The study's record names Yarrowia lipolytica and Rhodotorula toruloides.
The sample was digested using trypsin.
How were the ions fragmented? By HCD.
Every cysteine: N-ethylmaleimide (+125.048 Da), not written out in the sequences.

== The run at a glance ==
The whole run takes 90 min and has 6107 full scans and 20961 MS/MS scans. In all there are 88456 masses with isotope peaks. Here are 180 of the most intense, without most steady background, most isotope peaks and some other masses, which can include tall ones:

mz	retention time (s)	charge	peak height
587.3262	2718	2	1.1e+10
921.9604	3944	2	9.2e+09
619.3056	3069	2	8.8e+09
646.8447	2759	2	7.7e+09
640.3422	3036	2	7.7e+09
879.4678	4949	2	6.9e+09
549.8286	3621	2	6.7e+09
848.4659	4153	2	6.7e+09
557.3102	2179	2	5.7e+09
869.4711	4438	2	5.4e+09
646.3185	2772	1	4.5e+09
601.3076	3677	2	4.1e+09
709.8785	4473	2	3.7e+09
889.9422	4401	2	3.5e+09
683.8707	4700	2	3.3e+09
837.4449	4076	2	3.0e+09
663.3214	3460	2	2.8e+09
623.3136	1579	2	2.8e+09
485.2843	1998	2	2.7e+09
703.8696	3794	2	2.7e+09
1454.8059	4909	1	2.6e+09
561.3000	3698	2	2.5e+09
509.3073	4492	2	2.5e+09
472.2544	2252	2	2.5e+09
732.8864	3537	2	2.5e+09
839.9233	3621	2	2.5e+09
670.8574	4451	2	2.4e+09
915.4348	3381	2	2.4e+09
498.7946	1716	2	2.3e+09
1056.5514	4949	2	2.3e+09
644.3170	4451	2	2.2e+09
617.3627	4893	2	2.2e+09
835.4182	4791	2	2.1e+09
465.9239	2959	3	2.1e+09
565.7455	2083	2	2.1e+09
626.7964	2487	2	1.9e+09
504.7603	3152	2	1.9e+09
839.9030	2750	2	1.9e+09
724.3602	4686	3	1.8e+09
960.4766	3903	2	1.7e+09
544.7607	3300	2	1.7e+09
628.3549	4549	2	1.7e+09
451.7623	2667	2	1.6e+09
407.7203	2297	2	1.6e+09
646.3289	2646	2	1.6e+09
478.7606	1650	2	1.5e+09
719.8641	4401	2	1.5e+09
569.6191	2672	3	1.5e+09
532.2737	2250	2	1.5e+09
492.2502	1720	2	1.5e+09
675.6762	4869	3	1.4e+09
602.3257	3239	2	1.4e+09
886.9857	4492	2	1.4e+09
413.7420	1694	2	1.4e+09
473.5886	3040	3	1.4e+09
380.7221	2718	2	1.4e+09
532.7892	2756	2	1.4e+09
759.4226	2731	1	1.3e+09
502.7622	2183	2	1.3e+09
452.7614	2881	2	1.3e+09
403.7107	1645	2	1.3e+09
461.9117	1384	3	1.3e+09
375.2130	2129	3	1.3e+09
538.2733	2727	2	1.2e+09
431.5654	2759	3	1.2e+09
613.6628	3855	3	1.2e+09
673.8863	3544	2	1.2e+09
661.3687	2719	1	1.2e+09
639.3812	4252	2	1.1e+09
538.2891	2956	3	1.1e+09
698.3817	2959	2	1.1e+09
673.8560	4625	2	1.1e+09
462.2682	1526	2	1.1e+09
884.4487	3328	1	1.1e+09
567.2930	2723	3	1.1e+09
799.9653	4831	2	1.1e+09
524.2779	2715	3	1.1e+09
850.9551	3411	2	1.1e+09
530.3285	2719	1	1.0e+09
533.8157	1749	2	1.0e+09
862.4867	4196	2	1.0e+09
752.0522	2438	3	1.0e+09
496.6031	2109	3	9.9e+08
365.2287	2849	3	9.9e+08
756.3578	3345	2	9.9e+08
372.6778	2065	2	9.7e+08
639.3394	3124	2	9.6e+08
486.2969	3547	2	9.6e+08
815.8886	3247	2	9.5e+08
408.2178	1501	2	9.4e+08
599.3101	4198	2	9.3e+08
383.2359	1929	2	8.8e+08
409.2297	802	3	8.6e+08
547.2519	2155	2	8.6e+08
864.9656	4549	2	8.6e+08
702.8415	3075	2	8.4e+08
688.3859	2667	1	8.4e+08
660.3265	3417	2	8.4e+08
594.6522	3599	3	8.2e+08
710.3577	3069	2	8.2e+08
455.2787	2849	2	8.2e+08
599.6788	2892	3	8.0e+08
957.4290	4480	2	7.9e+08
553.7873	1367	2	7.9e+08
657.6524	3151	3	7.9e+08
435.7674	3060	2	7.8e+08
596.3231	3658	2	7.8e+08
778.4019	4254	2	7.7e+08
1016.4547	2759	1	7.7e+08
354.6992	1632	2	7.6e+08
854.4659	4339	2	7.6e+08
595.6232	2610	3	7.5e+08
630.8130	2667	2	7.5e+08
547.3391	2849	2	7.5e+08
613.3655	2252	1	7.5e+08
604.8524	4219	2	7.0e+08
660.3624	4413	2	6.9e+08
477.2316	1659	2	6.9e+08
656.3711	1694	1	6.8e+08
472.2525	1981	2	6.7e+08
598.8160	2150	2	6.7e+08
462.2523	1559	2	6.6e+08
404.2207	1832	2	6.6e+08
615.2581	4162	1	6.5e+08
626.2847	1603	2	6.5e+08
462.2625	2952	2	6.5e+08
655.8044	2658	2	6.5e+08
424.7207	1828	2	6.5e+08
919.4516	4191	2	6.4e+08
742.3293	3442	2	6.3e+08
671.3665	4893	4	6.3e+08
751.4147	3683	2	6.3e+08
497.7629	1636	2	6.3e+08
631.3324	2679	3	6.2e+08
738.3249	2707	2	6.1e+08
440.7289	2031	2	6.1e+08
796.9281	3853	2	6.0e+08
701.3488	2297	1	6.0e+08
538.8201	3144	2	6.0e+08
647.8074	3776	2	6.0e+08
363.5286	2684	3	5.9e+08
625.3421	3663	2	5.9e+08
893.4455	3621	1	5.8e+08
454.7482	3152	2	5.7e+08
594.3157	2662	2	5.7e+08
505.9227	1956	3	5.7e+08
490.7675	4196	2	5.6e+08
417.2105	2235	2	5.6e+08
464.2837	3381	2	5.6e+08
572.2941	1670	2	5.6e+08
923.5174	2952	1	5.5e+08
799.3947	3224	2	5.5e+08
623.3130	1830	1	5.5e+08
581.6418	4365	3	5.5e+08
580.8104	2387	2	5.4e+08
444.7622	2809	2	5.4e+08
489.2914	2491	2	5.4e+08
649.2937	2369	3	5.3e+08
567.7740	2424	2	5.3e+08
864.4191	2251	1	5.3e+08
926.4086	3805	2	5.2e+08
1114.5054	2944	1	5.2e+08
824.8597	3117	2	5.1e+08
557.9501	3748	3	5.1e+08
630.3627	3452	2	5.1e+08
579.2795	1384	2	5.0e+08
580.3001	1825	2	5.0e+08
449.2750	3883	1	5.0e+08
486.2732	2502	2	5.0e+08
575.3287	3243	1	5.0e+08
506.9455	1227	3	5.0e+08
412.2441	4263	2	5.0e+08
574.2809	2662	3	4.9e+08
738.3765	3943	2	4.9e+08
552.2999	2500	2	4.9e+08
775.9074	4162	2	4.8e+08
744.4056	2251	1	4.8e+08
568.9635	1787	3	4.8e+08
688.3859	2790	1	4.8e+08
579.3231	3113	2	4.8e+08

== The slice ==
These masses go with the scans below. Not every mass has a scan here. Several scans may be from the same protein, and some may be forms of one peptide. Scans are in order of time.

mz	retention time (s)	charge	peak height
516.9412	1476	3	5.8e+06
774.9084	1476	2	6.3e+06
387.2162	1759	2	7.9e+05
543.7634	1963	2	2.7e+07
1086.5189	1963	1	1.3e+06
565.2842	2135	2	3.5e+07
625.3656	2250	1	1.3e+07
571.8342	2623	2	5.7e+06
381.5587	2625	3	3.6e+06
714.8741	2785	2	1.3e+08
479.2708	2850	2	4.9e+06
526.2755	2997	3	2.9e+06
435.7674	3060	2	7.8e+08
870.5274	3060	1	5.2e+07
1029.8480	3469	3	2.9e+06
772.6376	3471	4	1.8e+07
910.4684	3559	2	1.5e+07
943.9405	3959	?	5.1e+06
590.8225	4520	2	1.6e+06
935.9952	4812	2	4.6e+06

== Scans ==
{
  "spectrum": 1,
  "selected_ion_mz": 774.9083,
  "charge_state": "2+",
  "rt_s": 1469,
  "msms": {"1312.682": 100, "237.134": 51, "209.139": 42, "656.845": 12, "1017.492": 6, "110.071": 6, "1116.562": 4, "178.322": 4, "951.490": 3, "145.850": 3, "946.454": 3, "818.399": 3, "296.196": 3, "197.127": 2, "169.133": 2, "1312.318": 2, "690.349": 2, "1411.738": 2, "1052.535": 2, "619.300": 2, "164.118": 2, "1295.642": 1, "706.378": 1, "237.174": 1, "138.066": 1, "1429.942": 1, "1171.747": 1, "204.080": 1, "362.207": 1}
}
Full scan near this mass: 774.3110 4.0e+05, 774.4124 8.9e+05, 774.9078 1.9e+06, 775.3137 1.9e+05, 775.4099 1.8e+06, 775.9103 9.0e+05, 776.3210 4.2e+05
Top candidate: HVPVVAQQAQETGGK
P(correct): 0.99
Assignments: y13 = 1312.682, b2 = 237.134, a2 = 209.139, y13++ = 656.845, y10 = 1017.492, H immonium = 110.071, y11 = 1116.562, y9 = 946.454, y8 = 818.399, int VPV = 296.196, int VP = 197.127, int VP-CO = 169.133, y14 = 1411.738, y6 = 619.300, y14++ = 706.378, y4 = 362.207

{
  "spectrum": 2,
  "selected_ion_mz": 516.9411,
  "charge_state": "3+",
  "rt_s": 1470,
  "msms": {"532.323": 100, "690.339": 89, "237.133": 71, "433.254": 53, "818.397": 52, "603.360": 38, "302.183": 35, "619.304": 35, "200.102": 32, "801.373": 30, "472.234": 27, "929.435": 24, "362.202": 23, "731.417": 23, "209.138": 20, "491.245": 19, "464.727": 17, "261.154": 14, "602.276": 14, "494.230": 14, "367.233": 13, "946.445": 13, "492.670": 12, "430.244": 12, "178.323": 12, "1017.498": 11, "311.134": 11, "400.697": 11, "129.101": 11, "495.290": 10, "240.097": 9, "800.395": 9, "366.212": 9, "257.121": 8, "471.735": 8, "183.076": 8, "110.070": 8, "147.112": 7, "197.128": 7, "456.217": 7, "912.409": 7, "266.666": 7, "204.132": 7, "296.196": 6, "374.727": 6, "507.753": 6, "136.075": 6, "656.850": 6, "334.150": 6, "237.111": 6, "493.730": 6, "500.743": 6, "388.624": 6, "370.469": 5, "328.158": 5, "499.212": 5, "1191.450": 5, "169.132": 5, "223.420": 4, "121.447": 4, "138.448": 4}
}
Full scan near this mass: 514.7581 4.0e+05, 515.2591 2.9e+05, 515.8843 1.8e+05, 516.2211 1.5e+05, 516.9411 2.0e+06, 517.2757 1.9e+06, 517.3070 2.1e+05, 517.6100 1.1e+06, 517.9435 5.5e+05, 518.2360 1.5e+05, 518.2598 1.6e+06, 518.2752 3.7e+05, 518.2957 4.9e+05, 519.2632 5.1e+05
The same neutral mass as scan 1, in a different charge state and at about the same time. The peaks in common include scan 1's b2, y4, y6, y8, y9, y10 and y13++.
Top candidate: HVPVVAQQAQETGGK
P(correct): 0.99
Assignments: b5 = 532.323, y7 = 690.339, b2 = 237.133, b4 = 433.254, y8 = 818.397, b6 = 603.360, b6++ = 302.183, y6 = 619.304, int AQ = 200.102, y8-NH3 = 801.373, y9-NH3 = 929.435, y4 = 362.202, b7 = 731.417, a2 = 209.138, y5 = 491.245, y9-H2O++ = 464.727, y3 = 261.154, y6-NH3 = 602.276, int PVVA = 367.233, y9 = 946.445, b8++ = 430.244, y10 = 1017.498, y8-H2O++ = 400.697, y1-H2O = 129.101, int PVVAQ = 495.290, y8-H2O = 800.395, b7++ = 366.212, int QQ = 257.121, H immonium = 110.070, y1 = 147.112, int VP = 197.128, int QQAQ = 456.217, b5++ = 266.666, y2 = 204.132, int VPV = 296.196, y13++ = 656.850, y10-NH3++ = 500.743, int AQQ = 328.158, int VP-CO = 169.132

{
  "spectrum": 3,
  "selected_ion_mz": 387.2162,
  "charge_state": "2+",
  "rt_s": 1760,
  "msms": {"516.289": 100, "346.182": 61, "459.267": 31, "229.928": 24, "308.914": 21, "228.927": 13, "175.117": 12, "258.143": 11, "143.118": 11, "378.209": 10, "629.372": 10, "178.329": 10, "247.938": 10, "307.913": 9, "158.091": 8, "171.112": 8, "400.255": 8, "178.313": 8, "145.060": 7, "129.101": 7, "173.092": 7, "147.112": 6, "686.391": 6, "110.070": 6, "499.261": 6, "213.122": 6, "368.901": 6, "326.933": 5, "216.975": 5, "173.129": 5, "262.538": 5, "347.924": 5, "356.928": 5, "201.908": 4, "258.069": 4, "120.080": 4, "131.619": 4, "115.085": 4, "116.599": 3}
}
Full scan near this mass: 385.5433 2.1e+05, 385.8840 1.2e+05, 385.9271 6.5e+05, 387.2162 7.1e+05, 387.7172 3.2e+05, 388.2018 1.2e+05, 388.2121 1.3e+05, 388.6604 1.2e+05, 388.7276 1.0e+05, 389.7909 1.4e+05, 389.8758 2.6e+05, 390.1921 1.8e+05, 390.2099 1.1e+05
Top candidate: SGLGLGGGR
P(correct): 0.99
Assignments: y6 = 516.289, y4 = 346.182, y5 = 459.267, y1 = 175.117, b3 = 258.143, int GL-CO = 143.118, precursor-H2O++ = 378.209, y7 = 629.372, y1-NH3 = 158.091, int GL = 171.112, b2 = 145.060, y8 = 686.391, y6-NH3 = 499.261

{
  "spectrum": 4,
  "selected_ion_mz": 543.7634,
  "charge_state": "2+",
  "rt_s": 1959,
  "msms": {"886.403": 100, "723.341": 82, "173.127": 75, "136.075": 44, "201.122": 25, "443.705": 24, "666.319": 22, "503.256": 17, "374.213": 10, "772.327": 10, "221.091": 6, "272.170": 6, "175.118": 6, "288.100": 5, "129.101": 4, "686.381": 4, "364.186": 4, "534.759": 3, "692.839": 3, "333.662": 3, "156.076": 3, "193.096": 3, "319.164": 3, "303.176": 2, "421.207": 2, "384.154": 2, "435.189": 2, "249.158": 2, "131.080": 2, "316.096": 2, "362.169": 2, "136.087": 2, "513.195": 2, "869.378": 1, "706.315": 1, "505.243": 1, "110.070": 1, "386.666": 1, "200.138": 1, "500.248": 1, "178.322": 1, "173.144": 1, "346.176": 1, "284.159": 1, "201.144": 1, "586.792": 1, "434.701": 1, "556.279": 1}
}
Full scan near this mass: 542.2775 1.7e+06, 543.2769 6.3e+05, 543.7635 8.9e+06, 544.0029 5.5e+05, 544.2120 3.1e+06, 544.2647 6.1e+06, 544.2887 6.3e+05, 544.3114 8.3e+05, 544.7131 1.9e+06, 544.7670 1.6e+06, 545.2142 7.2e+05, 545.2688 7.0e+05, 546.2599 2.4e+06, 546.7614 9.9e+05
Top candidate: SLYGYEAQR
P(correct): 0.99
Assignments: y7 = 886.403, y6 = 723.341, a2 = 173.127, Y immonium = 136.075, b2 = 201.122, y7++ = 443.705, y5 = 666.319, y4 = 503.256, y3 = 374.213, int YG = 221.091, y1 = 175.118, b3 = 364.186, precursor-H2O++ = 534.759, y5++ = 333.662, int YG-CO = 193.096, y2 = 303.176, b4 = 421.207, int YGY = 384.154, y7-NH3++ = 435.189, y6++ = 362.169, int YGYE = 513.195, y7-NH3 = 869.378, y6-NH3 = 706.315, y8++ = 500.248, b3-H2O = 346.176, y7-H2O++ = 434.701

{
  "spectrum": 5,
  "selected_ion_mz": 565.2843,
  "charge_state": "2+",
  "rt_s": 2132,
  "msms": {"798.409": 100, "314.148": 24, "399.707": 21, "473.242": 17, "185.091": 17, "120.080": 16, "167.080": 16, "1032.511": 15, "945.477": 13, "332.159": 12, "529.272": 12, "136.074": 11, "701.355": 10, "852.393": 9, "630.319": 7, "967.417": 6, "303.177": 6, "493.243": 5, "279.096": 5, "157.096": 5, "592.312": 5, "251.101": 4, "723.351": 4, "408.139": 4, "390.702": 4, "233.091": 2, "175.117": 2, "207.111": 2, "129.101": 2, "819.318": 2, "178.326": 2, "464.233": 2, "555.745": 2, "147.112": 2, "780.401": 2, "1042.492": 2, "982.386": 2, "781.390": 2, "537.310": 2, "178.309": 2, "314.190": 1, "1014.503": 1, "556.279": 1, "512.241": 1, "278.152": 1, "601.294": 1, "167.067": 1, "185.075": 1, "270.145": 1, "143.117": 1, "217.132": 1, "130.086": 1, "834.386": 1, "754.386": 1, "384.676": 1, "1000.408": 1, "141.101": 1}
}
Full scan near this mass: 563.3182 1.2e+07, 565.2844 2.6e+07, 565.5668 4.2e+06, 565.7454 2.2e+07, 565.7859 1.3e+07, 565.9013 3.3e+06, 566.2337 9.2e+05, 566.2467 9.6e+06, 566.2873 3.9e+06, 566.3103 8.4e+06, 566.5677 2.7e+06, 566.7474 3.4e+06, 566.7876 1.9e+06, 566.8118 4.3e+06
Top candidate: PSFPATPEQR
P(correct): 0.99
Assignments: y7 = 798.409, b3-H2O = 314.148, y7++ = 399.707, y8++ = 473.242, b2 = 185.091, F immonium = 120.080, b2-H2O = 167.080, y9 = 1032.511, y8 = 945.477, b3 = 332.159, y4 = 529.272, y6 = 701.355, y5 = 630.319, y2 = 303.177, a2 = 157.096, y7-H2O++ = 390.702, y1 = 175.117, y8-H2O++ = 464.233, y7-H2O = 780.401, y9-H2O = 1014.503, precursor-H2O++ = 556.279, y4-NH3 = 512.241, b6 = 601.294, int PAT = 270.145

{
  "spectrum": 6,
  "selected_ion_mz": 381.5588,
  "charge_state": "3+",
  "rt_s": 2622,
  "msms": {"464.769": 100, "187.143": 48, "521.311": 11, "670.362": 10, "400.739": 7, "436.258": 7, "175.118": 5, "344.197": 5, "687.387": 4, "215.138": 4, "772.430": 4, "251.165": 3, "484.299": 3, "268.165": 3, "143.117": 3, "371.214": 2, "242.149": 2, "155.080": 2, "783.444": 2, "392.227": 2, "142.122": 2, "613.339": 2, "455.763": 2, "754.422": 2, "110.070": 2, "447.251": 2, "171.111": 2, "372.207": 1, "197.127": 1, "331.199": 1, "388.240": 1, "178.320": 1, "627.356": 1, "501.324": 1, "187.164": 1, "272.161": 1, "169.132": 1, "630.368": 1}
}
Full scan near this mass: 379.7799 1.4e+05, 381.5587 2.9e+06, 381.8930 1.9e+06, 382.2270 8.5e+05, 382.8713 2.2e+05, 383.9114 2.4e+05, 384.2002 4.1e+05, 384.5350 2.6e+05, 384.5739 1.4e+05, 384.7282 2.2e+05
Top candidate: TLGALGEIGRR
P(correct): 0.99
Assignments: y9++ = 464.769, a2 = 187.143, y10++ = 521.311, y6-NH3 = 670.362, y7++ = 400.739, y8++ = 436.258, y1 = 175.118, y6++ = 344.197, y6 = 687.387, b2 = 215.138, y4++ = 251.165, y4-NH3 = 484.299, int LG-CO = 143.117, y3-NH3 = 371.214, int LGA = 242.149, y7-NH3 = 783.444, y7-NH3++ = 392.227, y5-NH3 = 613.339, y9-H2O++ = 455.763, int LG = 171.111, b2-H2O = 197.127, y3 = 388.240, y4 = 501.324, b3 = 272.161, y5 = 630.368

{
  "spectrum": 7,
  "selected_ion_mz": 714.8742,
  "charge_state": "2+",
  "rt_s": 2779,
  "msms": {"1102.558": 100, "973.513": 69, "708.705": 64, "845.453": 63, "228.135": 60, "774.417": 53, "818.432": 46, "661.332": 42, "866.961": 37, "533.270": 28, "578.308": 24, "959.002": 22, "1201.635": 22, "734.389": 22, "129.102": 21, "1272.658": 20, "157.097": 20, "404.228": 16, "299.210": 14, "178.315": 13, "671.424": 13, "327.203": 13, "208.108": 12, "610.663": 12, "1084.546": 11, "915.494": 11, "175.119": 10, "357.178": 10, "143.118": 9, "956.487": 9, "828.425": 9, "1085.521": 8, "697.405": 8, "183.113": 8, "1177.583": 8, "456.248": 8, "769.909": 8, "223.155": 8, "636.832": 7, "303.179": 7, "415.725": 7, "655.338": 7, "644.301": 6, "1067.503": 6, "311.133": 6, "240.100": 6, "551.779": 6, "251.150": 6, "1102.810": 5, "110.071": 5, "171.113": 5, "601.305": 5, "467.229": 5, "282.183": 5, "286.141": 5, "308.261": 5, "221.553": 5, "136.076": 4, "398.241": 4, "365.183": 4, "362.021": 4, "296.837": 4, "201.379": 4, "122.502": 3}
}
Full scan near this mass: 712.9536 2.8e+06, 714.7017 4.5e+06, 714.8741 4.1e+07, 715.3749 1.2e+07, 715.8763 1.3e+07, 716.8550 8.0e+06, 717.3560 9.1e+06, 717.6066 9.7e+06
Top candidate: GVAVEQALQETQR
P(correct): 0.99
Assignments: y9 = 1102.558, y8 = 973.513, y7 = 845.453, b3 = 228.135, y6 = 774.417, y5 = 661.332, y4 = 533.270, y10 = 1201.635, a2 = 129.102, y11 = 1272.658, b2 = 157.097, y3 = 404.228, a4 = 299.210, b4 = 327.203, y9-H2O = 1084.546, y1 = 175.119, int VEQ = 357.178, int VA-CO = 143.118, y8-NH3 = 956.487, y7-NH3 = 828.425, y9-NH3 = 1085.521, b5 = 456.248, y11++ = 636.832, y2 = 303.179, b7 = 655.338, y5-NH3 = 644.301, y9++ = 551.779, int VA = 171.113, y10++ = 601.305

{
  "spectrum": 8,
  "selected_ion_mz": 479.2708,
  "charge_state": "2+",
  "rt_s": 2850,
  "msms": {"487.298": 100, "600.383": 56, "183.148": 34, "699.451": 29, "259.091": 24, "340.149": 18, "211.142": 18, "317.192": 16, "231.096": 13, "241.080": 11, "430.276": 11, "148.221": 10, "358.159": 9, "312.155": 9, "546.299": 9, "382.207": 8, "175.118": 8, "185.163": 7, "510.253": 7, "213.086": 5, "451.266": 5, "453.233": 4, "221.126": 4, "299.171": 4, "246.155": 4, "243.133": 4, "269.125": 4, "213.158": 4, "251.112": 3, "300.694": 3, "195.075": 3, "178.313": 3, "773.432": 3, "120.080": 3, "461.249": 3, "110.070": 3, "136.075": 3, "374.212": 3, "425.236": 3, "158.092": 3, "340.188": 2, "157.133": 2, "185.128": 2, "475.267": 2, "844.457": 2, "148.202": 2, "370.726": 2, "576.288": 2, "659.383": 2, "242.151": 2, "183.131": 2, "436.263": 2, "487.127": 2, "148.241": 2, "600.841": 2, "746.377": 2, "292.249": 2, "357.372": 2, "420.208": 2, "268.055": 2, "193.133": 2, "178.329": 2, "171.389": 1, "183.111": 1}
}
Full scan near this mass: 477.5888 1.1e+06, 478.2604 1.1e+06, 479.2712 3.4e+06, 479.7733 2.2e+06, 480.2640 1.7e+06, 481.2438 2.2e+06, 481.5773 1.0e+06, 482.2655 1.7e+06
Top candidate: EEVLGLAAR
P(correct): 0.99
Assignments: y5 = 487.298, y6 = 600.383, y7 = 699.451, b2 = 259.091, b3-H2O = 340.149, y3 = 317.192, a2 = 231.096, b2-H2O = 241.080, y4 = 430.276, b3 = 358.159, y1 = 175.118, int VL-CO = 185.163, b5-H2O = 510.253, b4-H2O = 453.233, y2 = 246.155, int VL = 213.158, y6++ = 300.694, y1-NH3 = 158.092, int LA-CO = 157.133, int LA = 185.128, int GLA = 242.151

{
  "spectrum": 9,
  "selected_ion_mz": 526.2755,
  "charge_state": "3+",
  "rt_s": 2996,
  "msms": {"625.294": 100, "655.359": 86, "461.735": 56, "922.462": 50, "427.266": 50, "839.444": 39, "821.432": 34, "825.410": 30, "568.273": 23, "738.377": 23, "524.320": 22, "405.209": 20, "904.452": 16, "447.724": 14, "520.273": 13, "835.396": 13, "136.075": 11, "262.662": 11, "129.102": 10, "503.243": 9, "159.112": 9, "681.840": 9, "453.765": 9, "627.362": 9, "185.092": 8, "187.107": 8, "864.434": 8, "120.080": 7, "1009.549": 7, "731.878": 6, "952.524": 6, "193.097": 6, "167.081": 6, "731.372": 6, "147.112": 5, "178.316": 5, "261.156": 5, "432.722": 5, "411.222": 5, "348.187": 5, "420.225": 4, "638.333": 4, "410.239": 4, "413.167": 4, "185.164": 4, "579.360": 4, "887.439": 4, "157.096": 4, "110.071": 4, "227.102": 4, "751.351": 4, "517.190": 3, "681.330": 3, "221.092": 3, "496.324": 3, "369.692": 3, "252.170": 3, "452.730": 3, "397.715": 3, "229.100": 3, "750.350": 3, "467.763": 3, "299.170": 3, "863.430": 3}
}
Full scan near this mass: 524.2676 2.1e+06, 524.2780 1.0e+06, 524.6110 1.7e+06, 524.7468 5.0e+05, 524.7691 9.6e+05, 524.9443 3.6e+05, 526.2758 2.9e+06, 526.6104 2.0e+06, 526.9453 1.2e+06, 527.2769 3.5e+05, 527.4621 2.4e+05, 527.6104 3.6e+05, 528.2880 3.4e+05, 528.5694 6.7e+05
Top candidate: KGQLPMPSIGYGSNK
P(correct): 0.99
Assignments: y6 = 625.294, b6 = 655.359, y9++ = 461.735, y9 = 922.462, b4 = 427.266, b8 = 839.444, b8-H2O = 821.432, y8 = 825.410, y5 = 568.273, y7 = 738.377, b5 = 524.320, y4 = 405.209, y9-H2O = 904.452, precursor-H2O+++ = 520.273, Y immonium = 136.075, b5++ = 262.662, y1-H2O = 129.102, a6 = 627.362, int PS = 185.092, b10 = 1009.549, b9 = 952.524, int GY-CO = 193.097, int PS-H2O = 167.081, y1 = 147.112, y2 = 261.156, b8-H2O++ = 411.222, y3 = 348.187, b8++ = 420.225, b6-NH3 = 638.333, b4-NH3 = 410.239, int PS-CO = 157.096, int GY = 221.092, a5 = 496.324, y7++ = 369.692, y9-H2O++ = 452.730, int PM = 229.100, b9-H2O++ = 467.763, int GQL = 299.170

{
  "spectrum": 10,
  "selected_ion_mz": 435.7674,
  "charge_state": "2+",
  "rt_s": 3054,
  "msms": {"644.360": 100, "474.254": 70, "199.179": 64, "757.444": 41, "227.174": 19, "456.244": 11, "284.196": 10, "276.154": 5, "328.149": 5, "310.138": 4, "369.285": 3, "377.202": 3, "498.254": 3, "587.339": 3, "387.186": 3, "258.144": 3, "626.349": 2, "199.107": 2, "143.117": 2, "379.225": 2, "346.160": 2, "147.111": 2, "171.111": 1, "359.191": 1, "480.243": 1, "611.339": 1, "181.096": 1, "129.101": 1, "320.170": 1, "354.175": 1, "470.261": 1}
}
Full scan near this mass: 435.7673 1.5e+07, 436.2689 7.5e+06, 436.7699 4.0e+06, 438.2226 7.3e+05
Top candidate: ILGIPTEK
P(correct): 0.99
Assignments: y6 = 644.360, y4 = 474.254, a2 = 199.179, y7 = 757.444, b2 = 227.174, y4-H2O = 456.244, b3 = 284.196, y2 = 276.154, int PTE = 328.149, int PTE-H2O = 310.138, y3 = 377.202, y5 = 587.339, y2-H2O = 258.144, y6-H2O = 626.349, int PT = 199.107, int LG-CO = 143.117, y7++ = 379.225, y1 = 147.111, int LG = 171.111, y3-H2O = 359.191, int PT-H2O = 181.096, y1-H2O = 129.101

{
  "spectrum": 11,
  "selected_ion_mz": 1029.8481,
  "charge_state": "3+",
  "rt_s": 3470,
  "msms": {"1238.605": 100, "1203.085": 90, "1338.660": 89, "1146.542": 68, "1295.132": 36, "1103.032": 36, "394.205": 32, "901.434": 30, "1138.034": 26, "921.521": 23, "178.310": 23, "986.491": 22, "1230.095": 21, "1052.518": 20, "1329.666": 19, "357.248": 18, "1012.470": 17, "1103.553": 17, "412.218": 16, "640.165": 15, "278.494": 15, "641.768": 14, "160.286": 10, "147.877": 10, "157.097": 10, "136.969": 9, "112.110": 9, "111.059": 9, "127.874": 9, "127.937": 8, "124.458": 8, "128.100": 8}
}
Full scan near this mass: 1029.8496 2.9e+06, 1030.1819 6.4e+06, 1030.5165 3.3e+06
Top candidate: GGPSLSLALSTNTSPNGHSTTADGEQIHPLK
P(correct): 0.90
Assignments: y24++ = 1238.605, y23++ = 1203.085, y26++ = 1338.660, y22++ = 1146.542, y25++ = 1295.132, y21++ = 1103.032, b5-H2O = 394.205, y17++ = 901.434, y22-NH3++ = 1138.034, y8 = 921.521, y24-NH3++ = 1230.095, y26-H2O++ = 1329.666, y3 = 357.248, b5 = 412.218

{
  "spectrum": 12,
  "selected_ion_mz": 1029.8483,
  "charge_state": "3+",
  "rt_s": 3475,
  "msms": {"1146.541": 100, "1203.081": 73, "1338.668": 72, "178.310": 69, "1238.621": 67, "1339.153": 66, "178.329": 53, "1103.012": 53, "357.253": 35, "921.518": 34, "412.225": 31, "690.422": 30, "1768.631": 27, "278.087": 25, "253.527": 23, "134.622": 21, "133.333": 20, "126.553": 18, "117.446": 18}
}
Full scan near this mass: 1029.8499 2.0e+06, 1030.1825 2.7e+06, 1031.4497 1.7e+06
Same precursor as scan 11 and at about the same time. Shared peaks include that scan's b5, y3, y8, y21++, y22++, y23++, y24++ and y26++.
Top candidate: GGPSLSLALSTNTSPNGHSTTADGEQIHPLK
P(correct): 0.60
Assignments: y22++ = 1146.541, y23++ = 1203.081, y26++ = 1338.668, y24++ = 1238.621, y21++ = 1103.012, y3 = 357.253, y8 = 921.518, b5 = 412.225

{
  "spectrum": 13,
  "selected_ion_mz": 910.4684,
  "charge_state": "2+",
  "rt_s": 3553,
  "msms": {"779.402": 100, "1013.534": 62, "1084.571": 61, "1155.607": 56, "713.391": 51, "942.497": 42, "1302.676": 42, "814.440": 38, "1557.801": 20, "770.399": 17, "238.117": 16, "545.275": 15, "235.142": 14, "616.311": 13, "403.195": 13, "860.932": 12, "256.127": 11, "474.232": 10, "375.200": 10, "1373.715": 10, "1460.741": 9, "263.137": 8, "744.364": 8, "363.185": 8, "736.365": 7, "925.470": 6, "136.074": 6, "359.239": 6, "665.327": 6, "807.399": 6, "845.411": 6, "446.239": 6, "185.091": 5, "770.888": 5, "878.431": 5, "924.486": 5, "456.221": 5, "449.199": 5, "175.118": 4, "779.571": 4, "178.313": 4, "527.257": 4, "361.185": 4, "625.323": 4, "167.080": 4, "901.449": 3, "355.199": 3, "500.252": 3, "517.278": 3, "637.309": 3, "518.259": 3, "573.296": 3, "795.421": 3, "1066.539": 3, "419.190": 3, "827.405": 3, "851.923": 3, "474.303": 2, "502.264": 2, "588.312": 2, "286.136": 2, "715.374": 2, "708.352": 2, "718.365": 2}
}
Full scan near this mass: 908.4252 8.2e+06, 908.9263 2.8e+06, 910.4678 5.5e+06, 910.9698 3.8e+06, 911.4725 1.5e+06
Top candidate: VYPSAFAAAQTPAGEAIR
P(correct): 0.99
Assignments: y16++ = 779.402, y10 = 1013.534, y11 = 1084.571, y12 = 1155.607, y7 = 713.391, y9 = 942.497, y13 = 1302.676, y8 = 814.440, y16 = 1557.801, y16-H2O++ = 770.399, int PSA-H2O = 238.117, a2 = 235.142, int PSAF = 403.195, y17++ = 860.932, int PSA = 256.127, int PSAFA = 474.232, y14 = 1373.715, y15 = 1460.741, b2 = 263.137, b7 = 736.365, y9-NH3 = 925.470, Y immonium = 136.074, y3 = 359.239, b6 = 665.327, b8 = 807.399, int PS = 185.091, y16-NH3++ = 770.888, b9 = 878.431, y9-H2O = 924.486, y1 = 175.118, int AFAA = 361.185, int PS-H2O = 167.080, b5-H2O = 500.252, b5 = 518.259, int YPSA = 419.190, y17-H2O++ = 851.923

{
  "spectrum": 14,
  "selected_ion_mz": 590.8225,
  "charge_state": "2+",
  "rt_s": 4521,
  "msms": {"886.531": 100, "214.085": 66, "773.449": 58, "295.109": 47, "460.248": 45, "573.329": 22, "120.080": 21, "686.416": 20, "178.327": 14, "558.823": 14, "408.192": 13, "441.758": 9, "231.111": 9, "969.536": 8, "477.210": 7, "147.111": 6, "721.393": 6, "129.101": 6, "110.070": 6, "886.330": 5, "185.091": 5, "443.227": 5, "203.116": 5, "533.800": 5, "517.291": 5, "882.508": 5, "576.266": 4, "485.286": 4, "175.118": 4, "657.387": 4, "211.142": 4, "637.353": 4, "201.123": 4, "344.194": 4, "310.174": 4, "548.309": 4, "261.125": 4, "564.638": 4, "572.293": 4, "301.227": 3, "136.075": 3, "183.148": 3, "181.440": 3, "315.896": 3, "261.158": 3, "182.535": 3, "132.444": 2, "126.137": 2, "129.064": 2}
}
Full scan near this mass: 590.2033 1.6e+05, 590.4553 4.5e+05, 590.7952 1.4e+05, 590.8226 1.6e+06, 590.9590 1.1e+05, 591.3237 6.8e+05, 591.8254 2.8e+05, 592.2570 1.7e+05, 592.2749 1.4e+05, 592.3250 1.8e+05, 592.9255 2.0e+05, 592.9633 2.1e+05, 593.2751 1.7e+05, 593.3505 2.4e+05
Top candidate: FM(ox)LSLLPTSR
P(correct): 0.99
Assignments: y8 = 886.531, y7 = 773.449, b2 = 295.109, y4 = 460.248, y5 = 573.329, F immonium = 120.080, y6 = 686.416, precursor-CH4SO++ = 558.823, b3 = 408.192, b2-CH4SO = 231.111, b4-H2O = 477.210, b6 = 721.393, y4-NH3 = 443.227, y9++ = 517.291, y9-CH4SO++ = 485.286, y1 = 175.118, int LP = 211.142, int LS = 201.123, b3-CH4SO = 344.194, int M(ox)L = 261.125, int LP-CO = 183.148

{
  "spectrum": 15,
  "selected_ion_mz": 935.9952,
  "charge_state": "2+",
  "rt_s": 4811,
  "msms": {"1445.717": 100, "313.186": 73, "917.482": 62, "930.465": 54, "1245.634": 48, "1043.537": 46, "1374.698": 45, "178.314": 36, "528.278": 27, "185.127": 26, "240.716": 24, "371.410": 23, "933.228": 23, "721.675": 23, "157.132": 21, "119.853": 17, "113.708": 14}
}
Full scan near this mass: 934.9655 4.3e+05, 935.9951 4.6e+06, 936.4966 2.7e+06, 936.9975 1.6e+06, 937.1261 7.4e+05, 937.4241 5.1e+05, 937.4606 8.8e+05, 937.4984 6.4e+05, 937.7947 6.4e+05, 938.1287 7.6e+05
Top candidate: ALQIAETTLNDINEAVR
P(correct): 0.90
Assignments: y13 = 1445.717, b3 = 313.186, y8 = 930.465, y11 = 1245.634, y9 = 1043.537, y12 = 1374.698, b2 = 185.127, a2 = 157.132

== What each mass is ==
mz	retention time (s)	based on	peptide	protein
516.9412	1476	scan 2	HVPVVAQQAQETGGK	Proteophosphoglycan ppg4 (A0A0K3CI75)
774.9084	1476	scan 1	HVPVVAQQAQETGGK	Proteophosphoglycan ppg4 (A0A0K3CI75)
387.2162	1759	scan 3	SGLGLGGGR	Actin cytoskeleton-regulatory complex protein PAN1 (A0A0K3CLC6)
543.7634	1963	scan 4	SLYGYEAQR	Actin cytoskeleton-regulatory complex protein PAN1 (A0A0K3CLC6)
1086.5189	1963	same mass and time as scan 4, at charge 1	SLYGYEAQR	Actin cytoskeleton-regulatory complex protein PAN1 (A0A0K3CLC6)
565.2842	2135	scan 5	PSFPATPEQR	Proteophosphoglycan ppg4 (A0A0K3CI75)
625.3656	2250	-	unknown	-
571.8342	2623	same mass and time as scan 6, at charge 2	TLGALGEIGRR	Proteophosphoglycan ppg4 (A0A0K3CI75)
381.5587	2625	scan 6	TLGALGEIGRR	Proteophosphoglycan ppg4 (A0A0K3CI75)
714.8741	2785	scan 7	GVAVEQALQETQR	Actin cytoskeleton-regulatory complex protein PAN1 (A0A0K3CLC6)
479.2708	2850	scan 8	EEVLGLAAR	WD40-repeat-containing domain protein (A0A2T0A463)
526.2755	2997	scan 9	KGQLPMPSIGYGSNK	60S ribosomal protein l32 (A0A511KQC5)
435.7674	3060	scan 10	ILGIPTEK	acetyl-CoA C-acetyltransferase (A0A2T0AI07)
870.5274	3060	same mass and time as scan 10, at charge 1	ILGIPTEK	acetyl-CoA C-acetyltransferase (A0A2T0AI07)
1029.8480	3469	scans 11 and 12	GGPSLSLALSTNTSPNGHSTTADGEQIHPLK	Eukaryotic translation initiation factor 4E-4 (A0A2T0AHN7)
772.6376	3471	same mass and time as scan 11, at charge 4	GGPSLSLALSTNTSPNGHSTTADGEQIHPLK	Eukaryotic translation initiation factor 4E-4 (A0A2T0AHN7)
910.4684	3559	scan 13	VYPSAFAAAQTPAGEAIR	Proteophosphoglycan ppg4 (A0A0K3CI75)
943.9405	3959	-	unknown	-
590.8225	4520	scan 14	FM(ox)LSLLPTSR	Proteophosphoglycan ppg4 (A0A0K3CI75)
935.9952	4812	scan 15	ALQIAETTLNDINEAVR	Actin cytoskeleton-regulatory complex protein PAN1 (A0A0K3CLC6)

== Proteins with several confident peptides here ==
- Scans 1, 2, 5, 6, 13 and 14: 5 peptides of Proteophosphoglycan ppg4 (FGENESH: predicted gene_8.38, A0A0K3CI75). These scans cover residues 186-195, 699-713, 779-796, 799-809 and 823-832 of its 933 residues.
- Scans 3, 4, 7 and 15: 4 peptides of Actin cytoskeleton-regulatory complex protein PAN1 (FGENESH: predicted gene_11.110, A0A0K3CLC6). These scans cover residues 676-688, 963-971, 1133-1141 and 1646-1662 of its 1801 residues.